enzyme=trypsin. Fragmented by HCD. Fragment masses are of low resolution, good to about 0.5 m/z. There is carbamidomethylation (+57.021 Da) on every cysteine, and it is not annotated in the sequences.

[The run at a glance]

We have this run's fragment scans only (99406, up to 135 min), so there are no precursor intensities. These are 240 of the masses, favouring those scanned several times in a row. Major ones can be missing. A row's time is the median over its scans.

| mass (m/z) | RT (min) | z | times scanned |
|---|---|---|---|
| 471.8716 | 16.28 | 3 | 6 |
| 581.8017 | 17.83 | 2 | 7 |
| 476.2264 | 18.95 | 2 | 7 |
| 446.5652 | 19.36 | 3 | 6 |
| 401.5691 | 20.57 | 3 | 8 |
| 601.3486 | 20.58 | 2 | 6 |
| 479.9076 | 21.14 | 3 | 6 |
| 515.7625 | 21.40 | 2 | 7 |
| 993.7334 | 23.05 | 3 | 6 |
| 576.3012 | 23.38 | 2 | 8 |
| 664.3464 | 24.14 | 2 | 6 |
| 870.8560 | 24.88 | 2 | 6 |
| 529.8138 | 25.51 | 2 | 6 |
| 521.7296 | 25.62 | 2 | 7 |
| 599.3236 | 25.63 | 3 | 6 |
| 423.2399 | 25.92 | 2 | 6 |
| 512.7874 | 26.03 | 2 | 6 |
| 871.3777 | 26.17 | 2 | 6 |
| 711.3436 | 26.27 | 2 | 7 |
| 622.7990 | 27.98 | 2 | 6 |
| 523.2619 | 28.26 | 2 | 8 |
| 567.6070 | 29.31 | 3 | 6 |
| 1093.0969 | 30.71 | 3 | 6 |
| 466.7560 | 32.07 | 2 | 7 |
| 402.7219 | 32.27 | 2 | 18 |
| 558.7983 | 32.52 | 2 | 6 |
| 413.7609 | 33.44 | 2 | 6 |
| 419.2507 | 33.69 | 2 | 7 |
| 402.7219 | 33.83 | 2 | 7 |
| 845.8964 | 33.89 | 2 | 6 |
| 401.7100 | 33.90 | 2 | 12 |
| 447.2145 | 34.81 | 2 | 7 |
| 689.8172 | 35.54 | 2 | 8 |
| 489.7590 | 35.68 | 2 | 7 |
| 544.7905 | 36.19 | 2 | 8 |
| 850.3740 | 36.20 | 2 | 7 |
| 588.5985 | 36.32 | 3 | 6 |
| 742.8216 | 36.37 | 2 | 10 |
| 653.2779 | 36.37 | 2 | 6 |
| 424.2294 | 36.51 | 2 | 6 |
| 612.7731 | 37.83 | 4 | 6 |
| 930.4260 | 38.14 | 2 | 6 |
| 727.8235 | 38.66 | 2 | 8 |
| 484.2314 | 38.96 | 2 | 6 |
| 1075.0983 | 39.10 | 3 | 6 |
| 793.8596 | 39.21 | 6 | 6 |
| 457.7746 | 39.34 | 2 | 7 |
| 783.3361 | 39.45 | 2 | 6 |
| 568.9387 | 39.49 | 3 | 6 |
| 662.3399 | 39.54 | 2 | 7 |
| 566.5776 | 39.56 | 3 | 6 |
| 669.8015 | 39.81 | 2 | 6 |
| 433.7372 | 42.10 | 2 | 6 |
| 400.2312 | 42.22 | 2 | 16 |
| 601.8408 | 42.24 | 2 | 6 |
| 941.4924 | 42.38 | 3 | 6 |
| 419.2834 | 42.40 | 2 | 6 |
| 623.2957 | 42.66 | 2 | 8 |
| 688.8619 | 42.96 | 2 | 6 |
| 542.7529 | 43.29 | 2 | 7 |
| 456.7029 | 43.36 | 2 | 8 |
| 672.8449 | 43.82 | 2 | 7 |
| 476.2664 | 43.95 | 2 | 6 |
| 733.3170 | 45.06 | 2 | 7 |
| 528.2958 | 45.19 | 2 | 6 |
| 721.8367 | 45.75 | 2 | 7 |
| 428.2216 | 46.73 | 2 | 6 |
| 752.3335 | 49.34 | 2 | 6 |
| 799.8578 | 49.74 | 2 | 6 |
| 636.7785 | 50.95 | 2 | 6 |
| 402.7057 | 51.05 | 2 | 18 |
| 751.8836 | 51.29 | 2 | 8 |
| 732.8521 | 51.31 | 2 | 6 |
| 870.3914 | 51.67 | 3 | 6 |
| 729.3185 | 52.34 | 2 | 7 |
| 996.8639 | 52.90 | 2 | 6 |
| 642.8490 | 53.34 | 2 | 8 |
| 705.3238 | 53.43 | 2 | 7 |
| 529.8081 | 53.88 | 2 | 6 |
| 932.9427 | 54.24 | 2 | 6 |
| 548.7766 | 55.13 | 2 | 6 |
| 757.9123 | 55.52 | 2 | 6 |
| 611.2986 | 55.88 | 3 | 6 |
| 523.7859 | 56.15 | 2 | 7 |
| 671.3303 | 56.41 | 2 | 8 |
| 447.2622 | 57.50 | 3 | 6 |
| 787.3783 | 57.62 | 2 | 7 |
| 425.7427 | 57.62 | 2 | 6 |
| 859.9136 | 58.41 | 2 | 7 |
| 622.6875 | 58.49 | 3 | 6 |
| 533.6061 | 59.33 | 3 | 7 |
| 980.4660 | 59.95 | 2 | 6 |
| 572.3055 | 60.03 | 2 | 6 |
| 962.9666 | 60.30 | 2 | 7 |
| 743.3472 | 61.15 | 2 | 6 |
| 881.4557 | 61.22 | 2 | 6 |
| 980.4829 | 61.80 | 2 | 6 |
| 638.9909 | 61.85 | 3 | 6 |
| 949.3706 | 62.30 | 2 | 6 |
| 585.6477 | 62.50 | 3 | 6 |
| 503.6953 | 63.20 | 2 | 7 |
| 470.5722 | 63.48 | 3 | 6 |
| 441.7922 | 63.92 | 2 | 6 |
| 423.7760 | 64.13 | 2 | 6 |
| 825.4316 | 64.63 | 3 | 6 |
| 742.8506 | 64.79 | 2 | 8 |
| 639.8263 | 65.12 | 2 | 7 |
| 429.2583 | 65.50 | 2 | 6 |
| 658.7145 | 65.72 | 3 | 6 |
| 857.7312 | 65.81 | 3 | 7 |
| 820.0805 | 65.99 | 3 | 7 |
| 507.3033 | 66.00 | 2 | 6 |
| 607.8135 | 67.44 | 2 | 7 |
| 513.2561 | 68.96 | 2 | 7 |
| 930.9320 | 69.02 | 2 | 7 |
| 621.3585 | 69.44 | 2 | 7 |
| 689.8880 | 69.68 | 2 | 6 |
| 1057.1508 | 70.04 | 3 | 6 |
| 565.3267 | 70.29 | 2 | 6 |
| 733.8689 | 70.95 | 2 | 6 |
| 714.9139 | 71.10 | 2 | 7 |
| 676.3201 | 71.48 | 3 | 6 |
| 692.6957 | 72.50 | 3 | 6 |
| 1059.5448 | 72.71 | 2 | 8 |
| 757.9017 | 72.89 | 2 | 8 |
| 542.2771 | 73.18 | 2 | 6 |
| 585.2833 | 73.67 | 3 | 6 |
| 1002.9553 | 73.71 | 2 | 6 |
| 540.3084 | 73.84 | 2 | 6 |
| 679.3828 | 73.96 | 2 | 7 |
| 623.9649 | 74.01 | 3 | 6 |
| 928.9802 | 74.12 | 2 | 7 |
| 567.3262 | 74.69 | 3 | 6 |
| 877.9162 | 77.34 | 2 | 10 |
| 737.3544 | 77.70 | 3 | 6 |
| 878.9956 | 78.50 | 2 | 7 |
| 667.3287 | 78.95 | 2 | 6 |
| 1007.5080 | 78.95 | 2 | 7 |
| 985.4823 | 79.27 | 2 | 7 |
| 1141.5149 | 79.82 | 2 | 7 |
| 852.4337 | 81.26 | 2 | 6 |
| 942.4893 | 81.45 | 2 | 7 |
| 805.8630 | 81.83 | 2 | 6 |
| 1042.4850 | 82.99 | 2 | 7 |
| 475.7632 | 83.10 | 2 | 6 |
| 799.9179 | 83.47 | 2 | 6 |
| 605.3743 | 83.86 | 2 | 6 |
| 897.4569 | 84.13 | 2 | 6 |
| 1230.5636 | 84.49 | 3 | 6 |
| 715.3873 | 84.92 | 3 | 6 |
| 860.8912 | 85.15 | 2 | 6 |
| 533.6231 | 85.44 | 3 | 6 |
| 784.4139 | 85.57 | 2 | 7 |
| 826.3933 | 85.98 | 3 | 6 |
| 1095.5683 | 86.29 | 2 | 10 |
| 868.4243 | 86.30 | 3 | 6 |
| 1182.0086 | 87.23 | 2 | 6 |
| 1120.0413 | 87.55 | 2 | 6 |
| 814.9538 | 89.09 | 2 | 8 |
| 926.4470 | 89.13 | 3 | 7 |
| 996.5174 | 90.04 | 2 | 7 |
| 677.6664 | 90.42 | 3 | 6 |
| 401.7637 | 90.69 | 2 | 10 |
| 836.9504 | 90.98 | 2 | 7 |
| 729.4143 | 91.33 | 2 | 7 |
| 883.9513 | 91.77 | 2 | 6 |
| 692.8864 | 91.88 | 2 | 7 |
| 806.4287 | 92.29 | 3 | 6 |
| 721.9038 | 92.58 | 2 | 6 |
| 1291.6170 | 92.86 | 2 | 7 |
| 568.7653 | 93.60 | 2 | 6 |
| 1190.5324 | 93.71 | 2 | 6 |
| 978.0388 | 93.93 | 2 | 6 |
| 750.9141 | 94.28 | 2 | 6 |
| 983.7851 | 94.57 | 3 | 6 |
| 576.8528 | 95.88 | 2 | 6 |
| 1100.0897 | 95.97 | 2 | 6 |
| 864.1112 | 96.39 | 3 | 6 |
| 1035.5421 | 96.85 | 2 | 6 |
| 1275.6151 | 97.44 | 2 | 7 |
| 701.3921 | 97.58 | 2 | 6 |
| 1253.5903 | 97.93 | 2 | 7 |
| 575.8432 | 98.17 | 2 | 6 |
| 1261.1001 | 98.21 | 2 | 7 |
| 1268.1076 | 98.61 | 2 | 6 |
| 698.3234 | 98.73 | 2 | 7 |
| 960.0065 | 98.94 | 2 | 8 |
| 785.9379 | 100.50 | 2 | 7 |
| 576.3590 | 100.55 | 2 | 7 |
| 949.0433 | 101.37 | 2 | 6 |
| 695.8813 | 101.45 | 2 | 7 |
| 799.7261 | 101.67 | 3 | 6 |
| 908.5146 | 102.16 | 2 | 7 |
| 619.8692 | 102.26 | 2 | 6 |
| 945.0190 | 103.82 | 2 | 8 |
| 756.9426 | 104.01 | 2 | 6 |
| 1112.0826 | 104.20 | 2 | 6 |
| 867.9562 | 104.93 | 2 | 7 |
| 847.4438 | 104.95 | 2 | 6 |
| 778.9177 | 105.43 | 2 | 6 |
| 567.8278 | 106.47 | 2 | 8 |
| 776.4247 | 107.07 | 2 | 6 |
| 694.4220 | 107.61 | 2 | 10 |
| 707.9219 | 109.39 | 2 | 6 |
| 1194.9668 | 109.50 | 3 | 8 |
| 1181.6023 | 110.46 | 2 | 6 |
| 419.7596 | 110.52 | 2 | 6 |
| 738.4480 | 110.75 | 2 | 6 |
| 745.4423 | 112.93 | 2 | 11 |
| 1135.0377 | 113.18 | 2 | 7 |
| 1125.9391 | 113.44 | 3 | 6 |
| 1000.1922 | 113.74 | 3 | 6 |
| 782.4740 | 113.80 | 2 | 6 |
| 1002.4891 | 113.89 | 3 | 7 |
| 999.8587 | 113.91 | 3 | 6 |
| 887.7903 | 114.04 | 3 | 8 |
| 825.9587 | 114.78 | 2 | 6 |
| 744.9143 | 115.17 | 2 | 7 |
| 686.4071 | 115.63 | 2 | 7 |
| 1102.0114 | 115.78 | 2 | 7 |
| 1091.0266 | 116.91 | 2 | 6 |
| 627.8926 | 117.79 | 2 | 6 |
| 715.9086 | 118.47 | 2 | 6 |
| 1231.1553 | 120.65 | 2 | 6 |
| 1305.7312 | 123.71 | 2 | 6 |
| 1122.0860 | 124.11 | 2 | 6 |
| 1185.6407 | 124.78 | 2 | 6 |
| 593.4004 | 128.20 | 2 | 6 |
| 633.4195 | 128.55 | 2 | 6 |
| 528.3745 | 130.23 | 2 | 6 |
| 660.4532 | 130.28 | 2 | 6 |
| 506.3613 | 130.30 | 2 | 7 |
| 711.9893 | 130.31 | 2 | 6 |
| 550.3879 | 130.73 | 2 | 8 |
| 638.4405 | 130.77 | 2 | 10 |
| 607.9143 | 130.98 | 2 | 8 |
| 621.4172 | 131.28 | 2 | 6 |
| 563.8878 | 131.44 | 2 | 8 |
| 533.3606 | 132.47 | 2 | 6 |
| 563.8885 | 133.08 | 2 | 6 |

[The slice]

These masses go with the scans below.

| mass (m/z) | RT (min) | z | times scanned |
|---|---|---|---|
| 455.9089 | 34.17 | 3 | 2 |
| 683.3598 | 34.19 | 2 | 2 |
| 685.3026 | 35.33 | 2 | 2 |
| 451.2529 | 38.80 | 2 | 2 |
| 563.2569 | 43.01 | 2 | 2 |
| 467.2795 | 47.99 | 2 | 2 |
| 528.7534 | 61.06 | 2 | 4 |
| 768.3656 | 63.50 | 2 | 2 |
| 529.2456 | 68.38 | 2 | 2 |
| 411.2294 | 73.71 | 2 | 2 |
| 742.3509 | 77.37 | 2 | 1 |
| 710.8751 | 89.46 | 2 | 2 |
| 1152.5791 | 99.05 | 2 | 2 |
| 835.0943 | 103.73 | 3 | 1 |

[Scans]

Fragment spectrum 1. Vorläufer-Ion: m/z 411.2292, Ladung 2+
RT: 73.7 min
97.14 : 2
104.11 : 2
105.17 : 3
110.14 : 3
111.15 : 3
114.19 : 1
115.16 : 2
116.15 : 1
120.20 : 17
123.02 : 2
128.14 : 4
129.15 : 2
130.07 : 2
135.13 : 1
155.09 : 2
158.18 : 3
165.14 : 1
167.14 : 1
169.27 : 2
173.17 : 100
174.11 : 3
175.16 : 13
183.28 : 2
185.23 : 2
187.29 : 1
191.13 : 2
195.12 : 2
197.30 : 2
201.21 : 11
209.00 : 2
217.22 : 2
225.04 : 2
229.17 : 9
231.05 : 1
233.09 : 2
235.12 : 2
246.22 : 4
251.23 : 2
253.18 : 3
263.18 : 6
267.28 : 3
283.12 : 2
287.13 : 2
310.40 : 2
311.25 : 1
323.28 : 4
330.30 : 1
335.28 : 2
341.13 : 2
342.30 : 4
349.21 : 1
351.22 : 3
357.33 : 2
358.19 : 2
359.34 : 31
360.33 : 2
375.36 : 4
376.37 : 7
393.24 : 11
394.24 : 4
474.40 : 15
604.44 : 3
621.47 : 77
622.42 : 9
Fragment assignments: y1+ 175.16, y2+ 246.22, y3+ 359.34, y4+ 474.40, y5+ 621.47, b2+ 201.21, y1-NH3+ 158.18, y2-NH3+ 229.17, y3-NH3+ 342.30, y5-NH3+ 604.44, a2+ 173.17, immonium F 120.20, y3+ isotope 360.33, y5+ isotope 622.42
Possible peptides:
1. SIFDLAR | 99%

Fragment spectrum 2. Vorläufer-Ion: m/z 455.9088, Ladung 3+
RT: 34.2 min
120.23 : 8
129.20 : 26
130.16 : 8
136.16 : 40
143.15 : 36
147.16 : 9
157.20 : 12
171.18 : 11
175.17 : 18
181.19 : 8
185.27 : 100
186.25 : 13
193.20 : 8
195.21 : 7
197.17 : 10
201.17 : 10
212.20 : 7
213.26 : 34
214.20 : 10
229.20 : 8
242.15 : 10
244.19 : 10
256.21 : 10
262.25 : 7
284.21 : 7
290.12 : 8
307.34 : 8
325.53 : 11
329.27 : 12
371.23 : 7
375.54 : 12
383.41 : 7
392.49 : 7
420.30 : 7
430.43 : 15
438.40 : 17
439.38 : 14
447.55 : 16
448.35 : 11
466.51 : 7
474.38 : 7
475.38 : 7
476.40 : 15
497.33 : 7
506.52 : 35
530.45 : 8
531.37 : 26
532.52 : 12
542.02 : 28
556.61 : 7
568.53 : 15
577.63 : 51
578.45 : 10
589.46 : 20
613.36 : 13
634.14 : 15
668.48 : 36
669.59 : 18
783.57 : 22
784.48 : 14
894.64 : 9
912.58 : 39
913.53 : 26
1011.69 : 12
Fragment assignments: y1+ 175.17, y3+ 329.27, y4+ 430.43, y5+ 531.37, y6+ 668.48, y7+ 783.57, y7++ 392.49, y7+++ 262.25, y8+ 912.58, y9+ 1011.69, y9++ 506.52, y10++ 542.02, y11++ 577.63, y12++ 634.14, b2+ 213.26, b3+ 284.21, y1-H2O+ 157.20, y7-H2O++ 383.41, y9-H2O++ 497.33, y11-H2O++ 568.53, b2-H2O+ 195.21, a2+ 185.27, y5+ isotope 532.52, y6+ isotope 669.59, y7+ isotope 784.48, y8+ isotope 913.53
Possible peptides:
1. VLAAVEDHTTGPR | 99%

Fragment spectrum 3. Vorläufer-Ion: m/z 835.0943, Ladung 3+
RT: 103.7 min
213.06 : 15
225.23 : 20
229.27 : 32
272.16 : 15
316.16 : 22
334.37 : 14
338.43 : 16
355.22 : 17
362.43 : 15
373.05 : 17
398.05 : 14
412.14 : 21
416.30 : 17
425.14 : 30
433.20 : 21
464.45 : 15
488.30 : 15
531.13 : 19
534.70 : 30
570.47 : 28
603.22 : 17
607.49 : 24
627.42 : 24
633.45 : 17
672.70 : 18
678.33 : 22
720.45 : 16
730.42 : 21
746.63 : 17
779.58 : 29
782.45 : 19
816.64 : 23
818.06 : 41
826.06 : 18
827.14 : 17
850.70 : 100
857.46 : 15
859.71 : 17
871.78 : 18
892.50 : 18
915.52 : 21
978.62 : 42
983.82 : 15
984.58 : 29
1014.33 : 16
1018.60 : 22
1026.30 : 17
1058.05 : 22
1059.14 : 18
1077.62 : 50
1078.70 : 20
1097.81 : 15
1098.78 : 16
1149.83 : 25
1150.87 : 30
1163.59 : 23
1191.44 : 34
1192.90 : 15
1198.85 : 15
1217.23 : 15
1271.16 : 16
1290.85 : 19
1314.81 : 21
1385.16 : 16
Fragment assignments: no assignments
Possible peptides: unassigned

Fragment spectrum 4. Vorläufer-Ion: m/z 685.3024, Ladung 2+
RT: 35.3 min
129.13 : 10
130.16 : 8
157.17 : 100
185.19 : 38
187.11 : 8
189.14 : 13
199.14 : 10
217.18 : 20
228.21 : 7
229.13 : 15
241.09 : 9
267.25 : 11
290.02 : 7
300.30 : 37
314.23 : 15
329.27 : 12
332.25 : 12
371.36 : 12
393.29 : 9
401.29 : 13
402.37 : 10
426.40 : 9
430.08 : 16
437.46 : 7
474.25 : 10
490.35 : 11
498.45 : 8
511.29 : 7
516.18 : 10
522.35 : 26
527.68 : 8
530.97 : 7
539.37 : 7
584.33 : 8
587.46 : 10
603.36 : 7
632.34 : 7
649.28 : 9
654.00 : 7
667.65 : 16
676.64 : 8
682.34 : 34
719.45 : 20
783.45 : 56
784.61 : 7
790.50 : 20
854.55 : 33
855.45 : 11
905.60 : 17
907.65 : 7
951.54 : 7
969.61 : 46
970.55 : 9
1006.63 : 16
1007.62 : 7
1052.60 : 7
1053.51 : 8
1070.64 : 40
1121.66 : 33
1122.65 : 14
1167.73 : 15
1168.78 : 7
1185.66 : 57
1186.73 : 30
Fragment assignments: y3+ 393.29, y4+ 522.35, y5+ 682.34, y6+ 783.45, y7+ 854.55, y8+ 969.61, y9+ 1070.64, y10+ 1185.66, b2+ 185.19, b3+ 300.30, b4+ 401.29, b5+ 516.18, b6+ 587.46, y1-H2O+ 129.13, y2-H2O+ 228.21, y8-H2O+ 951.54, y9-H2O+ 1052.60, y9-NH3+ 1053.51, b5-H2O+ 498.45, a2+ 157.17, precursor-H2O++ 676.64, y6+ isotope 784.61, y7+ isotope 855.45, y8+ isotope 970.55, y10+ isotope 1186.73
Possible peptides:
1. ALDTDATCEM(ox)VK | 99%

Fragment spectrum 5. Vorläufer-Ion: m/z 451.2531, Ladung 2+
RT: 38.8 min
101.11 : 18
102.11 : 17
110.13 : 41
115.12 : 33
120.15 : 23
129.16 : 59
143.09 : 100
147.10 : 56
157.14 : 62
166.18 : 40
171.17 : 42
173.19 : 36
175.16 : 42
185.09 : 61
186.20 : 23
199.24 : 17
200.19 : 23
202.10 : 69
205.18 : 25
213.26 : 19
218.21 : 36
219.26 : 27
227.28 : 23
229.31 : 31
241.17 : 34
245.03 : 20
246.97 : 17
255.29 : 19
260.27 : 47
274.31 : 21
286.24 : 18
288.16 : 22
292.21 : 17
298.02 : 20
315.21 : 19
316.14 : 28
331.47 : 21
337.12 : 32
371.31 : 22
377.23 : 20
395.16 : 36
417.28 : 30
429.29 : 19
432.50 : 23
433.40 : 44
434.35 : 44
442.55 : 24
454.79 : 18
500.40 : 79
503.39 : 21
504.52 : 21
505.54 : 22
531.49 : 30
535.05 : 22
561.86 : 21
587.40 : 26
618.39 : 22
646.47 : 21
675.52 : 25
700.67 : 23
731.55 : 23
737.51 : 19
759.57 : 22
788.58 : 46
Fragment assignments: y1+ 147.10, y2+ 218.21, y5+ 531.49, y6+ 646.47, y7+ 759.57, b2+ 143.09, b4+ 371.31, y1-H2O+ 129.16, y2-H2O+ 200.19, b8-H2O+ 737.51, a2+ 115.12, precursor-H2O++ 442.55
Possible peptides:
1. AALDAEIAK | 99%

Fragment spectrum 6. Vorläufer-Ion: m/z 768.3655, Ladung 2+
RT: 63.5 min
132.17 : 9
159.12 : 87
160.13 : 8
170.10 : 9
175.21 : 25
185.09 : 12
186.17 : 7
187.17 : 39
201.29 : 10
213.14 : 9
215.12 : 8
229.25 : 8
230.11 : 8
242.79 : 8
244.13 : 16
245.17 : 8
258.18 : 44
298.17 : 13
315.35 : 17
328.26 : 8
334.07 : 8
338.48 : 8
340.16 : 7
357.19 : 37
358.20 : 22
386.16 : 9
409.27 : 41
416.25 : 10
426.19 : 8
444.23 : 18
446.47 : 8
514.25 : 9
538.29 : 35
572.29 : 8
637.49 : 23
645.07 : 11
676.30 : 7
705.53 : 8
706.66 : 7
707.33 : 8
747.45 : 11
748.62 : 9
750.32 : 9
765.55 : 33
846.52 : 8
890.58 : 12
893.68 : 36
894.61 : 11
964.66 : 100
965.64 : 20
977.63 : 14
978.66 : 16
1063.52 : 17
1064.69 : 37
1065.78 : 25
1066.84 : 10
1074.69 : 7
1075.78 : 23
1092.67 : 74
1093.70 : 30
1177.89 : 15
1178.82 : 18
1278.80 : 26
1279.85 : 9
Fragment assignments: y1+ 175.21, y2+ 338.48, y3+ 409.27, y4+ 538.29, y5+ 637.49, y6+ 765.55, y7+ 893.68, y8+ 964.66, y9+ 1092.67, y10+ 1278.80, b2+ 187.17, b3+ 258.18, b4+ 444.23, b5+ 572.29, y6-H2O+ 747.45, y9-H2O+ 1074.69, b4-H2O+ 426.19, a4+ 416.25, y7+ isotope 894.61, y8+ isotope 965.64, y9+ isotope 1093.70, y10+ isotope 1279.85
Possible peptides:
1. DAAWQAQQVEAYR | 99%

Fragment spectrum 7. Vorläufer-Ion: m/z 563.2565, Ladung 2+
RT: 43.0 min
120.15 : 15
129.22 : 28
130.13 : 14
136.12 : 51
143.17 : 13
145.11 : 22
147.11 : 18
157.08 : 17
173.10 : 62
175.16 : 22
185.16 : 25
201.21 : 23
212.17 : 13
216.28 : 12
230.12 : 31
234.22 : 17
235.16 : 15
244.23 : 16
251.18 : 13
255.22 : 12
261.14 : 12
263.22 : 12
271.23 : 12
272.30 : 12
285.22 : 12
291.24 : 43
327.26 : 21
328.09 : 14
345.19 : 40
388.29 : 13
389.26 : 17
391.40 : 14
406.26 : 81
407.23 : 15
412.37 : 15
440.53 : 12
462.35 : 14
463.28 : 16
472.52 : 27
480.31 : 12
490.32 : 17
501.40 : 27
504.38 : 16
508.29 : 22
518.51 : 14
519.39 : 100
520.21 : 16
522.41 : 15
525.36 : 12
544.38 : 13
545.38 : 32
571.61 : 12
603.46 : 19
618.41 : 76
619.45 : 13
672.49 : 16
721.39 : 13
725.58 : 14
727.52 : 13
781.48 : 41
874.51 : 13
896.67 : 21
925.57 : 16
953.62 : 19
Fragment assignments: y1+ 147.11, y2+ 234.22, y3+ 291.24, y4+ 406.26, y5+ 519.39, y6+ 618.41, y7+ 781.48, y7++ 391.40, y9+ 953.62, b2+ 173.10, b3+ 230.12, b4+ 345.19, b5+ 508.29, y4-H2O+ 388.29, y4-NH3+ 389.26, b3-H2O+ 212.17, b4-H2O+ 327.26, b5-H2O+ 490.32, b9-H2O+ 874.51, a2+ 145.11, immonium Y 136.12, y4+ isotope 407.23, y5+ isotope 520.21, y6+ isotope 619.45
Possible peptides:
1. DGGDYVLN(deam)GSK | 99%

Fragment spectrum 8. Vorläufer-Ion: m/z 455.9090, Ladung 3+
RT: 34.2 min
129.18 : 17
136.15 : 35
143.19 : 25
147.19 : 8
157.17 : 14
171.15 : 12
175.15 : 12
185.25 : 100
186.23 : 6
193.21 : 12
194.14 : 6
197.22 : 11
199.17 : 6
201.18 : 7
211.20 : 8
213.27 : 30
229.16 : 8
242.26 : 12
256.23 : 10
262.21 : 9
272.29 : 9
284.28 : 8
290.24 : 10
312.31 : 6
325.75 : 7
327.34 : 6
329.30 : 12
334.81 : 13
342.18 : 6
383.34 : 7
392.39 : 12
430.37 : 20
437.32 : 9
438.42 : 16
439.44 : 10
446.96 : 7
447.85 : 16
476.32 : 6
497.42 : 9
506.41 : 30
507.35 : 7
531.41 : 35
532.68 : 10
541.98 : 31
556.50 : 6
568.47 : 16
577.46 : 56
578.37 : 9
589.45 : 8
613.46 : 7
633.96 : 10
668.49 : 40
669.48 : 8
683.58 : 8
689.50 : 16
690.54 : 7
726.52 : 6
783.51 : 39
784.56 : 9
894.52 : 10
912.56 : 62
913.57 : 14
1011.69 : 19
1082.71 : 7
The same precursor as scan 2 and at about the same time. The peaks in common include scan 2's y7++, y7+++, y8+, y9+, y9++, y10++, y11++ and y12++.
Fragment assignments: y1+ 175.15, y2+ 272.29, y3+ 329.30, y4+ 430.37, y5+ 531.41, y6+ 668.49, y6++ 334.81, y7+ 783.51, y7++ 392.39, y7+++ 262.21, y8+ 912.56, y9+ 1011.69, y9++ 506.41, y10+ 1082.71, y10++ 541.98, y11++ 577.46, y12++ 633.96, b2+ 213.27, b3+ 284.28, y1-H2O+ 157.17, y3-NH3+ 312.31, y6-H2O++ 325.75, y7-H2O++ 383.34, y8-H2O+ 894.52, y8-H2O++ 447.85, y9-H2O++ 497.42, y11-H2O++ 568.47, a2+ 185.25, a4+ 327.34, a3+ or y7-H2O+++ 256.23, y6+ isotope 669.48, y7+ isotope 784.56, y8+ isotope 913.57
Possible peptides:
1. VLAAVEDHTTGPR | 99%

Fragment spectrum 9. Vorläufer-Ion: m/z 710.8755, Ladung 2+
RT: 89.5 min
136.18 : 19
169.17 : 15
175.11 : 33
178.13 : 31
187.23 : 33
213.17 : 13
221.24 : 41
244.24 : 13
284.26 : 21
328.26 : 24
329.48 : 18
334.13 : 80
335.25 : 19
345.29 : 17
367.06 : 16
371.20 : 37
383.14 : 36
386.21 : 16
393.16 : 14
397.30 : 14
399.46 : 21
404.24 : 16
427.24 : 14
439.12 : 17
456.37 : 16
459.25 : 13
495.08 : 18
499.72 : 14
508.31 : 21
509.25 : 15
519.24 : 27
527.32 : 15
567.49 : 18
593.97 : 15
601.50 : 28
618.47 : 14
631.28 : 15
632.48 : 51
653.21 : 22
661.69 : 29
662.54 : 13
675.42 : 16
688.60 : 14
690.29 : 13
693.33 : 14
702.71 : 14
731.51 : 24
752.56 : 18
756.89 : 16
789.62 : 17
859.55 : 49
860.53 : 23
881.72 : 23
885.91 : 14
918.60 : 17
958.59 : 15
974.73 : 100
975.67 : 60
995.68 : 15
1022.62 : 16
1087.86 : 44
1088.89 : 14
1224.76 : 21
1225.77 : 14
Fragment assignments: y1+ 175.11, y3+ 404.24, y4+ 519.24, y5+ 632.48, y6+ 731.51, y7+ 859.55, y8+ 974.73, y9+ 1087.86, b2+ 221.24, b3+ 334.13, b6+ 690.29, b7+ 789.62, y7+ isotope 860.53, y8+ isotope 975.67, y9+ isotope 1088.89
Possible peptides:
1. YGLIDQVIDQTR | 99%

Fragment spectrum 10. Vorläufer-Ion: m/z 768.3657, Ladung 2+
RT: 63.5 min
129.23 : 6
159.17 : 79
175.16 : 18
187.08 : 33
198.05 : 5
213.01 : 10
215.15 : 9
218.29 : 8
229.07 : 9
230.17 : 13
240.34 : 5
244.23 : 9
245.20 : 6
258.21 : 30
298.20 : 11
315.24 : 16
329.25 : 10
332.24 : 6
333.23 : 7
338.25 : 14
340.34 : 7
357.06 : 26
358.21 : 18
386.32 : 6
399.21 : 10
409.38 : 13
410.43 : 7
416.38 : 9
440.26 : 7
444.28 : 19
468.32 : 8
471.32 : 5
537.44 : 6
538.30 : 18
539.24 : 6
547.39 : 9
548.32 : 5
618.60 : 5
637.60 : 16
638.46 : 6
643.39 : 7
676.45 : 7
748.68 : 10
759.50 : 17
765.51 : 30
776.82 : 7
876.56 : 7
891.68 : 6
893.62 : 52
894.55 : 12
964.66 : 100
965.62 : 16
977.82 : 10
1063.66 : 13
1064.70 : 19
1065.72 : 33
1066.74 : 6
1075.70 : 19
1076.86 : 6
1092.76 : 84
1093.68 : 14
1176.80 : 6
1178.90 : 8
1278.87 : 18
Same precursor as scan 6 and at about the same time. Recurring here: scan 6's y3+, y4+, y5+, y6+, y7+, y8+, y9+ and y10+.
Fragment assignments: y1+ 175.16, y2+ 338.25, y3+ 409.38, y4+ 538.30, y5+ 637.60, y6+ 765.51, y7+ 893.62, y8+ 964.66, y9+ 1092.76, y10+ 1278.87, b2+ 187.08, b3+ 258.21, b4+ 444.28, b6+ 643.39, y7-NH3+ 876.56, y9-NH3+ 1075.70, b3-H2O+ 240.34, a3+ 230.17, a4+ 416.38, precursor-H2O++ 759.50, y4+ isotope 539.24, y5+ isotope 638.46, y7+ isotope 894.55, y8+ isotope 965.62, y9-NH3+ isotope 1076.86, y9+ isotope 1093.68
Possible peptides:
1. DAAWQAQQVEAYR | 99%

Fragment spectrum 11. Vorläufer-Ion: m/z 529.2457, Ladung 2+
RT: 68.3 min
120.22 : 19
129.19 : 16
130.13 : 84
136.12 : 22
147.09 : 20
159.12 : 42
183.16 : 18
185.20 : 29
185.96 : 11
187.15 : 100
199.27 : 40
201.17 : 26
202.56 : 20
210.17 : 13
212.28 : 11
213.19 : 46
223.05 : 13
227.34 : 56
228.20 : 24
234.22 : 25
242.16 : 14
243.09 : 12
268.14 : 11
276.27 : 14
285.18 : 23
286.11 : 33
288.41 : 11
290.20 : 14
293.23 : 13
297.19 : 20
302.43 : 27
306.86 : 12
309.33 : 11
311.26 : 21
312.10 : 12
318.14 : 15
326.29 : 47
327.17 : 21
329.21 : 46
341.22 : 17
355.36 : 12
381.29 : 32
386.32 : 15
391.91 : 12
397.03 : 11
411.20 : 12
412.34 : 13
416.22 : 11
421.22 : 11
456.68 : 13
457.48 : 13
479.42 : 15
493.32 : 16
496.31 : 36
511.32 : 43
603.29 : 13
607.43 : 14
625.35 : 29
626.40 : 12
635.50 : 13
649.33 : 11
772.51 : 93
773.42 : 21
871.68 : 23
Fragment assignments: y1+ 147.09, y2+ 234.22, y3+ 381.29, y4+ 496.31, y5+ 625.35, y6+ 772.51, b2+ 187.15, b3+ 286.11, y1-H2O+ 129.19, y1-NH3+ 130.13, b3-H2O+ 268.14, a2+ 159.12, immonium F 120.22, y5+ isotope 626.40, y6+ isotope 773.42
Possible peptides:
1. DAVFEN(deam)FSK | 99%

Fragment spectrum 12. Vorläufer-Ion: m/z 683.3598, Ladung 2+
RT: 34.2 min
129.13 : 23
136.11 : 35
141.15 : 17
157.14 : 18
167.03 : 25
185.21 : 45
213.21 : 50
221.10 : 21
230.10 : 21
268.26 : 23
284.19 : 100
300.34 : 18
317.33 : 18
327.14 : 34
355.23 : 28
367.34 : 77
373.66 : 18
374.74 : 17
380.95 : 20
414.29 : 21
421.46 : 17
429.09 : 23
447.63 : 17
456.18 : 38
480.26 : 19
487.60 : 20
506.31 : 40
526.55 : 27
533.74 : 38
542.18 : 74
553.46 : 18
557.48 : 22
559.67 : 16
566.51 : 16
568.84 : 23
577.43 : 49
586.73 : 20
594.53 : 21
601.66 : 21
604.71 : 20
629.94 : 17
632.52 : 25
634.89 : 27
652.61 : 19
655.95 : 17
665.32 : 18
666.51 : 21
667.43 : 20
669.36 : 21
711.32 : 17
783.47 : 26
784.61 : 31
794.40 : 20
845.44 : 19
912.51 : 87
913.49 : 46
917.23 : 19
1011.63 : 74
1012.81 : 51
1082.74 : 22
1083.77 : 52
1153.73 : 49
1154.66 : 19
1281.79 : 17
The same neutral mass as scan 8, at another charge and at about the same time. Recurring here: scan 8's b3+, y7+, y8+, y9+, y9++, y10+, y10++ and y11++.
Fragment assignments: y7+ 783.47, y8+ 912.51, y9+ 1011.63, y9++ 506.31, y10+ 1082.74, y10++ 542.18, y11+ 1153.73, y11++ 577.43, b2+ 213.21, b3+ 284.19, b4+ 355.23, y1-H2O+ 157.14, a2+ 185.21, y8+ isotope 913.49, y9+ isotope 1012.81, y11+ isotope 1154.66
Possible peptides:
1. VLAAVEDHTTGPR | 90%

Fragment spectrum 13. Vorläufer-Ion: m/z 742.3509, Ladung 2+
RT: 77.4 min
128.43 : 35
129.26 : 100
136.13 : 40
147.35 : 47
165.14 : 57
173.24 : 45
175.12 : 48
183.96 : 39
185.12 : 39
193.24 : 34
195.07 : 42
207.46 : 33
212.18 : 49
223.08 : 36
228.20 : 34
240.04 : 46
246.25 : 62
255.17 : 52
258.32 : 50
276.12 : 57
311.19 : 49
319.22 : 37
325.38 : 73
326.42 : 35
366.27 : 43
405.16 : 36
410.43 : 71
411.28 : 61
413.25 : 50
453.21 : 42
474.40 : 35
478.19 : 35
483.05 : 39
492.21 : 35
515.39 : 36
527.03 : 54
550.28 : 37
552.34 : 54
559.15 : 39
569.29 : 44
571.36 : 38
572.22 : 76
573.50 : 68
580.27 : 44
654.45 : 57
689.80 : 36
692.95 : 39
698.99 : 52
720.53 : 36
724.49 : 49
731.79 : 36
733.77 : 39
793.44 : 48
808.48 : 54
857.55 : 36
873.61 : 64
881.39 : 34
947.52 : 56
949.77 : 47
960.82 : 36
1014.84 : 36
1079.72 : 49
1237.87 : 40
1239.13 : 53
Fragment assignments: no assignments
Possible peptides: not identified

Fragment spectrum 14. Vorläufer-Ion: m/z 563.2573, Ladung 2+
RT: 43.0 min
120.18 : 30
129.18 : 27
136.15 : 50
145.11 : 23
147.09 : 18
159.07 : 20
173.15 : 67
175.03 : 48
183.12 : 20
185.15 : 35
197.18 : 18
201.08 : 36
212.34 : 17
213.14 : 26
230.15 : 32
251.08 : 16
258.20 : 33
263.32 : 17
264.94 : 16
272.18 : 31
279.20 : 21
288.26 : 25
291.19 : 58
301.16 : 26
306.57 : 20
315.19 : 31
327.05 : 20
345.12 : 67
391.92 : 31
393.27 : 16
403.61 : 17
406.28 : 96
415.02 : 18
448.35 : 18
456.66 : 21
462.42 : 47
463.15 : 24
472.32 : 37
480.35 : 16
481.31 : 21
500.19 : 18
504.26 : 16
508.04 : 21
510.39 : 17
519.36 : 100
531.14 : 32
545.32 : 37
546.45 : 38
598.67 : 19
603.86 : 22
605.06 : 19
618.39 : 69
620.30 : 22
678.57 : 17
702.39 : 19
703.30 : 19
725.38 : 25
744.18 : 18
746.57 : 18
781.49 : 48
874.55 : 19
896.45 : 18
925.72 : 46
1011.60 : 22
The same precursor as scan 7 and at about the same time. The peaks in common include scan 7's b3+, b4+, y1+, y3+, y4+, y5+, y6+ and y7+.
Fragment assignments: y1+ 147.09, y3+ 291.19, y4+ 406.28, y5+ 519.36, y6+ 618.39, y7+ 781.49, y8+ 896.45, b2+ 173.15, b3+ 230.15, b4+ 345.12, y1-H2O+ 129.18, b7-H2O+ 702.39, a2+ 145.11, immonium Y 136.15
Possible peptides:
1. DGGDYVLN(deam)GSK | 99%

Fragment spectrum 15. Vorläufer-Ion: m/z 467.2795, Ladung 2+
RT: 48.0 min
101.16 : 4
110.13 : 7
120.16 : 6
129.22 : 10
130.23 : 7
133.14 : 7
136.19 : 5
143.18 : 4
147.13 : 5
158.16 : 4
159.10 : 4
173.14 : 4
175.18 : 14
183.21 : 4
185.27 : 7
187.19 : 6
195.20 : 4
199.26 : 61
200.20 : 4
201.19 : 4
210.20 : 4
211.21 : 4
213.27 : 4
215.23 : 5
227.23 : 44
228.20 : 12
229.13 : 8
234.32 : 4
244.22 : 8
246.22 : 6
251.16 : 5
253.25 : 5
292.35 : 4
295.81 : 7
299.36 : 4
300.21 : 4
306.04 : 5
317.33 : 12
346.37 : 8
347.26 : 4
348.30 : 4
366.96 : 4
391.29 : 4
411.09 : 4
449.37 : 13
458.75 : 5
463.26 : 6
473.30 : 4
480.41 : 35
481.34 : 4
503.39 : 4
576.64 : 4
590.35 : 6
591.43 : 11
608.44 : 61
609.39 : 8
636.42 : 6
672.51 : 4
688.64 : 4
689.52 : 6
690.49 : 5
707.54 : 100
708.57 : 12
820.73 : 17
Fragment assignments: y1+ 175.18, y2+ 246.22, y3+ 317.33, y4+ 480.41, y5+ 608.44, y6+ 707.54, y7+ 820.73, b2+ 227.23, b6+ 688.64, y3-H2O+ 299.36, y5-NH3+ 591.43, y6-H2O+ 689.52, a2+ 199.26, immonium Y 136.19, y4+ isotope 481.34, y5+ isotope 609.39, y6+ isotope 708.57
Possible peptides:
1. LLVQYAAR | 99%

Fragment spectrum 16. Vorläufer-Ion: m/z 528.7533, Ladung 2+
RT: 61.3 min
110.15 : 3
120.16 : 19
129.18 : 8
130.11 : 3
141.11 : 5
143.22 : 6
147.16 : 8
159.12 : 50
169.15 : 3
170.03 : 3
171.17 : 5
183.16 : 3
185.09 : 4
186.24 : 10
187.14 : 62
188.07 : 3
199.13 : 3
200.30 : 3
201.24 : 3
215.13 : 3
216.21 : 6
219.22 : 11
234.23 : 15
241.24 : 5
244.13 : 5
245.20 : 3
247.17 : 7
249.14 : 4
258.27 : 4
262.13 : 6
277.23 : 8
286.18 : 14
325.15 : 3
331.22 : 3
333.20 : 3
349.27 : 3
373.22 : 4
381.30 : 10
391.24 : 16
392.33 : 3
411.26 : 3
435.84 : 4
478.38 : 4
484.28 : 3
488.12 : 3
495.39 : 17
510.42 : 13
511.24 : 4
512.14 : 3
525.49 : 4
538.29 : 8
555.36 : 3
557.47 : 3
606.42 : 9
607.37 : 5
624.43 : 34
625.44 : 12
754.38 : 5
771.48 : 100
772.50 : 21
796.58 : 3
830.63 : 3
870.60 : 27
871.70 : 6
Compared with scan 11, this peptide measures about 0.98 Da lighter. The peaks in common include scan 11's b2+, b3+, y1+, y2+ and y3+.
Fragment assignments: y1+ 147.16, y2+ 234.23, y3+ 381.30, y4+ 495.39, y5+ 624.43, y6+ 771.48, y7+ 870.60, y7++ 435.84, b2+ 187.14, b3+ 286.18, y1-H2O+ 129.18, y2-H2O+ 216.21, y4-NH3+ 478.38, y5-H2O+ 606.42, y6-NH3+ 754.38, b2-H2O+ 169.15, a2+ 159.12, a3+ 258.27, immonium F 120.16, y5+ isotope 625.44, y6+ isotope 772.50, y7+ isotope 871.70
Possible peptides:
1. DAVFENFSK | 99%

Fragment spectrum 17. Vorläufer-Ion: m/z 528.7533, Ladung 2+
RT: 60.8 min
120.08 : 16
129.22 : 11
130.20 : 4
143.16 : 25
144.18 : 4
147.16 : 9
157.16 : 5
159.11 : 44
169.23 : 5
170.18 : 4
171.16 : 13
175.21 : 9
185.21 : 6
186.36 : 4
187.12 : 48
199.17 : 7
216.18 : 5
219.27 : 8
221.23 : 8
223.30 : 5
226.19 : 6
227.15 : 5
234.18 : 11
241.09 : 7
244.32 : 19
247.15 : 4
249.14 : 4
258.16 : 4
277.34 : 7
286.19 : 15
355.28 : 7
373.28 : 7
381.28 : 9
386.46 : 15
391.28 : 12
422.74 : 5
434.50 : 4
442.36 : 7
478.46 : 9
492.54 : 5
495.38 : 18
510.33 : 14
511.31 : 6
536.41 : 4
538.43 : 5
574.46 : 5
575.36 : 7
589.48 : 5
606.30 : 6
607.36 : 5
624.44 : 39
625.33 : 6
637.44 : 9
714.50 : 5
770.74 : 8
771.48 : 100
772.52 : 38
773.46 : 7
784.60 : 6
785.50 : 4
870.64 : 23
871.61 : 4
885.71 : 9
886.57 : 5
The same precursor as scan 16. The peaks in common include scan 16's b3+, y1+, y2+, y3+, y4+, y5+, y6+ and y7+.
Fragment assignments: y1+ 147.16, y2+ 234.18, y3+ 381.28, y4+ 495.38, y5+ 624.44, y6+ 771.48, y6++ 386.46, y7+ 870.64, b2+ 187.12, b3+ 286.19, y1-H2O+ 129.22, y2-H2O+ 216.18, y5-H2O+ 606.30, b2-H2O+ 169.23, a2+ 159.11, a3+ 258.16, immonium F 120.08, y5+ isotope 625.33, y6+ isotope 772.52, y7+ isotope 871.61
Possible peptides:
1. DAVFENFSK | 99%

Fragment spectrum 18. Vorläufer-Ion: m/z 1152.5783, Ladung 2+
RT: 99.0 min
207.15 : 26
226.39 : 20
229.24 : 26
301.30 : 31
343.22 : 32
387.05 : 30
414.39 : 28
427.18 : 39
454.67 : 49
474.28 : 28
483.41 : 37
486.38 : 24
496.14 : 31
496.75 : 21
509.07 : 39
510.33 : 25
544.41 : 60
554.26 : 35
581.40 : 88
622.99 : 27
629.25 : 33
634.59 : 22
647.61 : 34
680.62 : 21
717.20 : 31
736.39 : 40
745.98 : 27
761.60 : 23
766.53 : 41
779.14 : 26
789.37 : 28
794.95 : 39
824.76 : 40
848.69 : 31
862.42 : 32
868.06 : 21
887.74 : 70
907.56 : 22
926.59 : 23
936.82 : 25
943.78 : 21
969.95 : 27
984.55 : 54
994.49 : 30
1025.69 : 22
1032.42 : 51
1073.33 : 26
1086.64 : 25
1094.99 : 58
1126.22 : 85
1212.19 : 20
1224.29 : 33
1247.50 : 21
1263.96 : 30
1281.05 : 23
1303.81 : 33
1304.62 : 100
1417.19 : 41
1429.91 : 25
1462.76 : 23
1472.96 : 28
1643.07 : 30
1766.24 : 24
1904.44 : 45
Fragment assignments: no assignments
Possible peptides: no peptide assigned

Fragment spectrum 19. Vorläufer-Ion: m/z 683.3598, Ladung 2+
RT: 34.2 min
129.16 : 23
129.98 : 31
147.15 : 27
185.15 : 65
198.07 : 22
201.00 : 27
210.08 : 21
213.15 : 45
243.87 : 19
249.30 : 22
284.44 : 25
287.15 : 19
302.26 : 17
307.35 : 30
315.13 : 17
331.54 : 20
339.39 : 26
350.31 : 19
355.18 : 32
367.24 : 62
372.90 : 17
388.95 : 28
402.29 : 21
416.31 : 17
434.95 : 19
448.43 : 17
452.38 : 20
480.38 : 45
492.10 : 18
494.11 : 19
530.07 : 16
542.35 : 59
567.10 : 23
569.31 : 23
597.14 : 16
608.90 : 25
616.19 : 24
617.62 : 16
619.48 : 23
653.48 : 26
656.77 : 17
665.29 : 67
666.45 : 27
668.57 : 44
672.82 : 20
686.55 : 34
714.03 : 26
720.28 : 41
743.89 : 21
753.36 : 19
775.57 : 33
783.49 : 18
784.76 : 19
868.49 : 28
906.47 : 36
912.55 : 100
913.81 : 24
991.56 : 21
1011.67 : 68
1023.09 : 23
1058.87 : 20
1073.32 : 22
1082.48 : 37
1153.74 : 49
Same precursor as scan 12 and at about the same time. Shared peaks include that scan's b2+, b3+, b4+, y7+, y8+, y9+, y10+ and y11+.
Fragment assignments: y6+ 668.57, y7+ 783.49, y8+ 912.55, y9+ 1011.67, y10+ 1082.48, y11+ 1153.74, b2+ 213.15, b3+ 284.44, b4+ 355.18, a2+ 185.15
Possible peptides:
1. VLAAVEDHTTGPR | 99%

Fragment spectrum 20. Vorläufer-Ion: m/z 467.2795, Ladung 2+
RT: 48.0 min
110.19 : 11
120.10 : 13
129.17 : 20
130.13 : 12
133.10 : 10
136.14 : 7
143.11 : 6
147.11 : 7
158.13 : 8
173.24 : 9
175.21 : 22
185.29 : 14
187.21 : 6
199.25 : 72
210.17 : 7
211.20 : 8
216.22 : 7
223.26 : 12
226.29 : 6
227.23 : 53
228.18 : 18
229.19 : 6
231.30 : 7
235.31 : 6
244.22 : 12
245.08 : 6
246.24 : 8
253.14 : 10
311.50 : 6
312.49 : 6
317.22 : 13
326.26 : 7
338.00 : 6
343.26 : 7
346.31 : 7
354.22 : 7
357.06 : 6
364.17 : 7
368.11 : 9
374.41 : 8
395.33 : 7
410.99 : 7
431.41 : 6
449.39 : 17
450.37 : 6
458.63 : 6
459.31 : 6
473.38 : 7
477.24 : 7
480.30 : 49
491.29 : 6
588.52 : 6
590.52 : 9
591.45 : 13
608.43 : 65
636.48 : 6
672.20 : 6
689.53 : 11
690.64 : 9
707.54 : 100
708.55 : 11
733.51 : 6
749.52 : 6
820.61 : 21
The same precursor as scan 15 and at about the same time. Recurring here: that scan's b2+, y1+, y2+, y3+, y4+, y5+, y6+ and y7+.
Fragment assignments: y1+ 175.21, y2+ 246.24, y3+ 317.22, y4+ 480.30, y5+ 608.43, y6+ 707.54, y7+ 820.61, b2+ 227.23, b3+ 326.26, y1-NH3+ 158.13, y5-NH3+ 591.45, a2+ 199.25, immonium Y 136.14, y6+ isotope 708.55
Possible peptides:
1. LLVQYAAR | 99%

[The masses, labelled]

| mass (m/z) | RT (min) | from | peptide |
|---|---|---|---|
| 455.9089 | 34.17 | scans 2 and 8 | VLAAVEDHTTGPR |
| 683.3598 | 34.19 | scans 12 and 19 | VLAAVEDHTTGPR |
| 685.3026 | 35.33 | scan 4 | ALDTDATCEM(ox)VK |
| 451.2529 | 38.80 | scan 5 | AALDAEIAK |
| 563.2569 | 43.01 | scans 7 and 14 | DGGDYVLN(deam)GSK |
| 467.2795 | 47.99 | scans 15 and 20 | LLVQYAAR |
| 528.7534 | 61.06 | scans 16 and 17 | DAVFENFSK |
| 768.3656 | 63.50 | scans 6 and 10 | DAAWQAQQVEAYR |
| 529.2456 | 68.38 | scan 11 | DAVFEN(deam)FSK |
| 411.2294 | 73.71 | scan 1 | SIFDLAR |
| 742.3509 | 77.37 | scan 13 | no label |
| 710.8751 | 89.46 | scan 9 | YGLIDQVIDQTR |
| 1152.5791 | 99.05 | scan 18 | no label |
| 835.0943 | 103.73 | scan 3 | no label |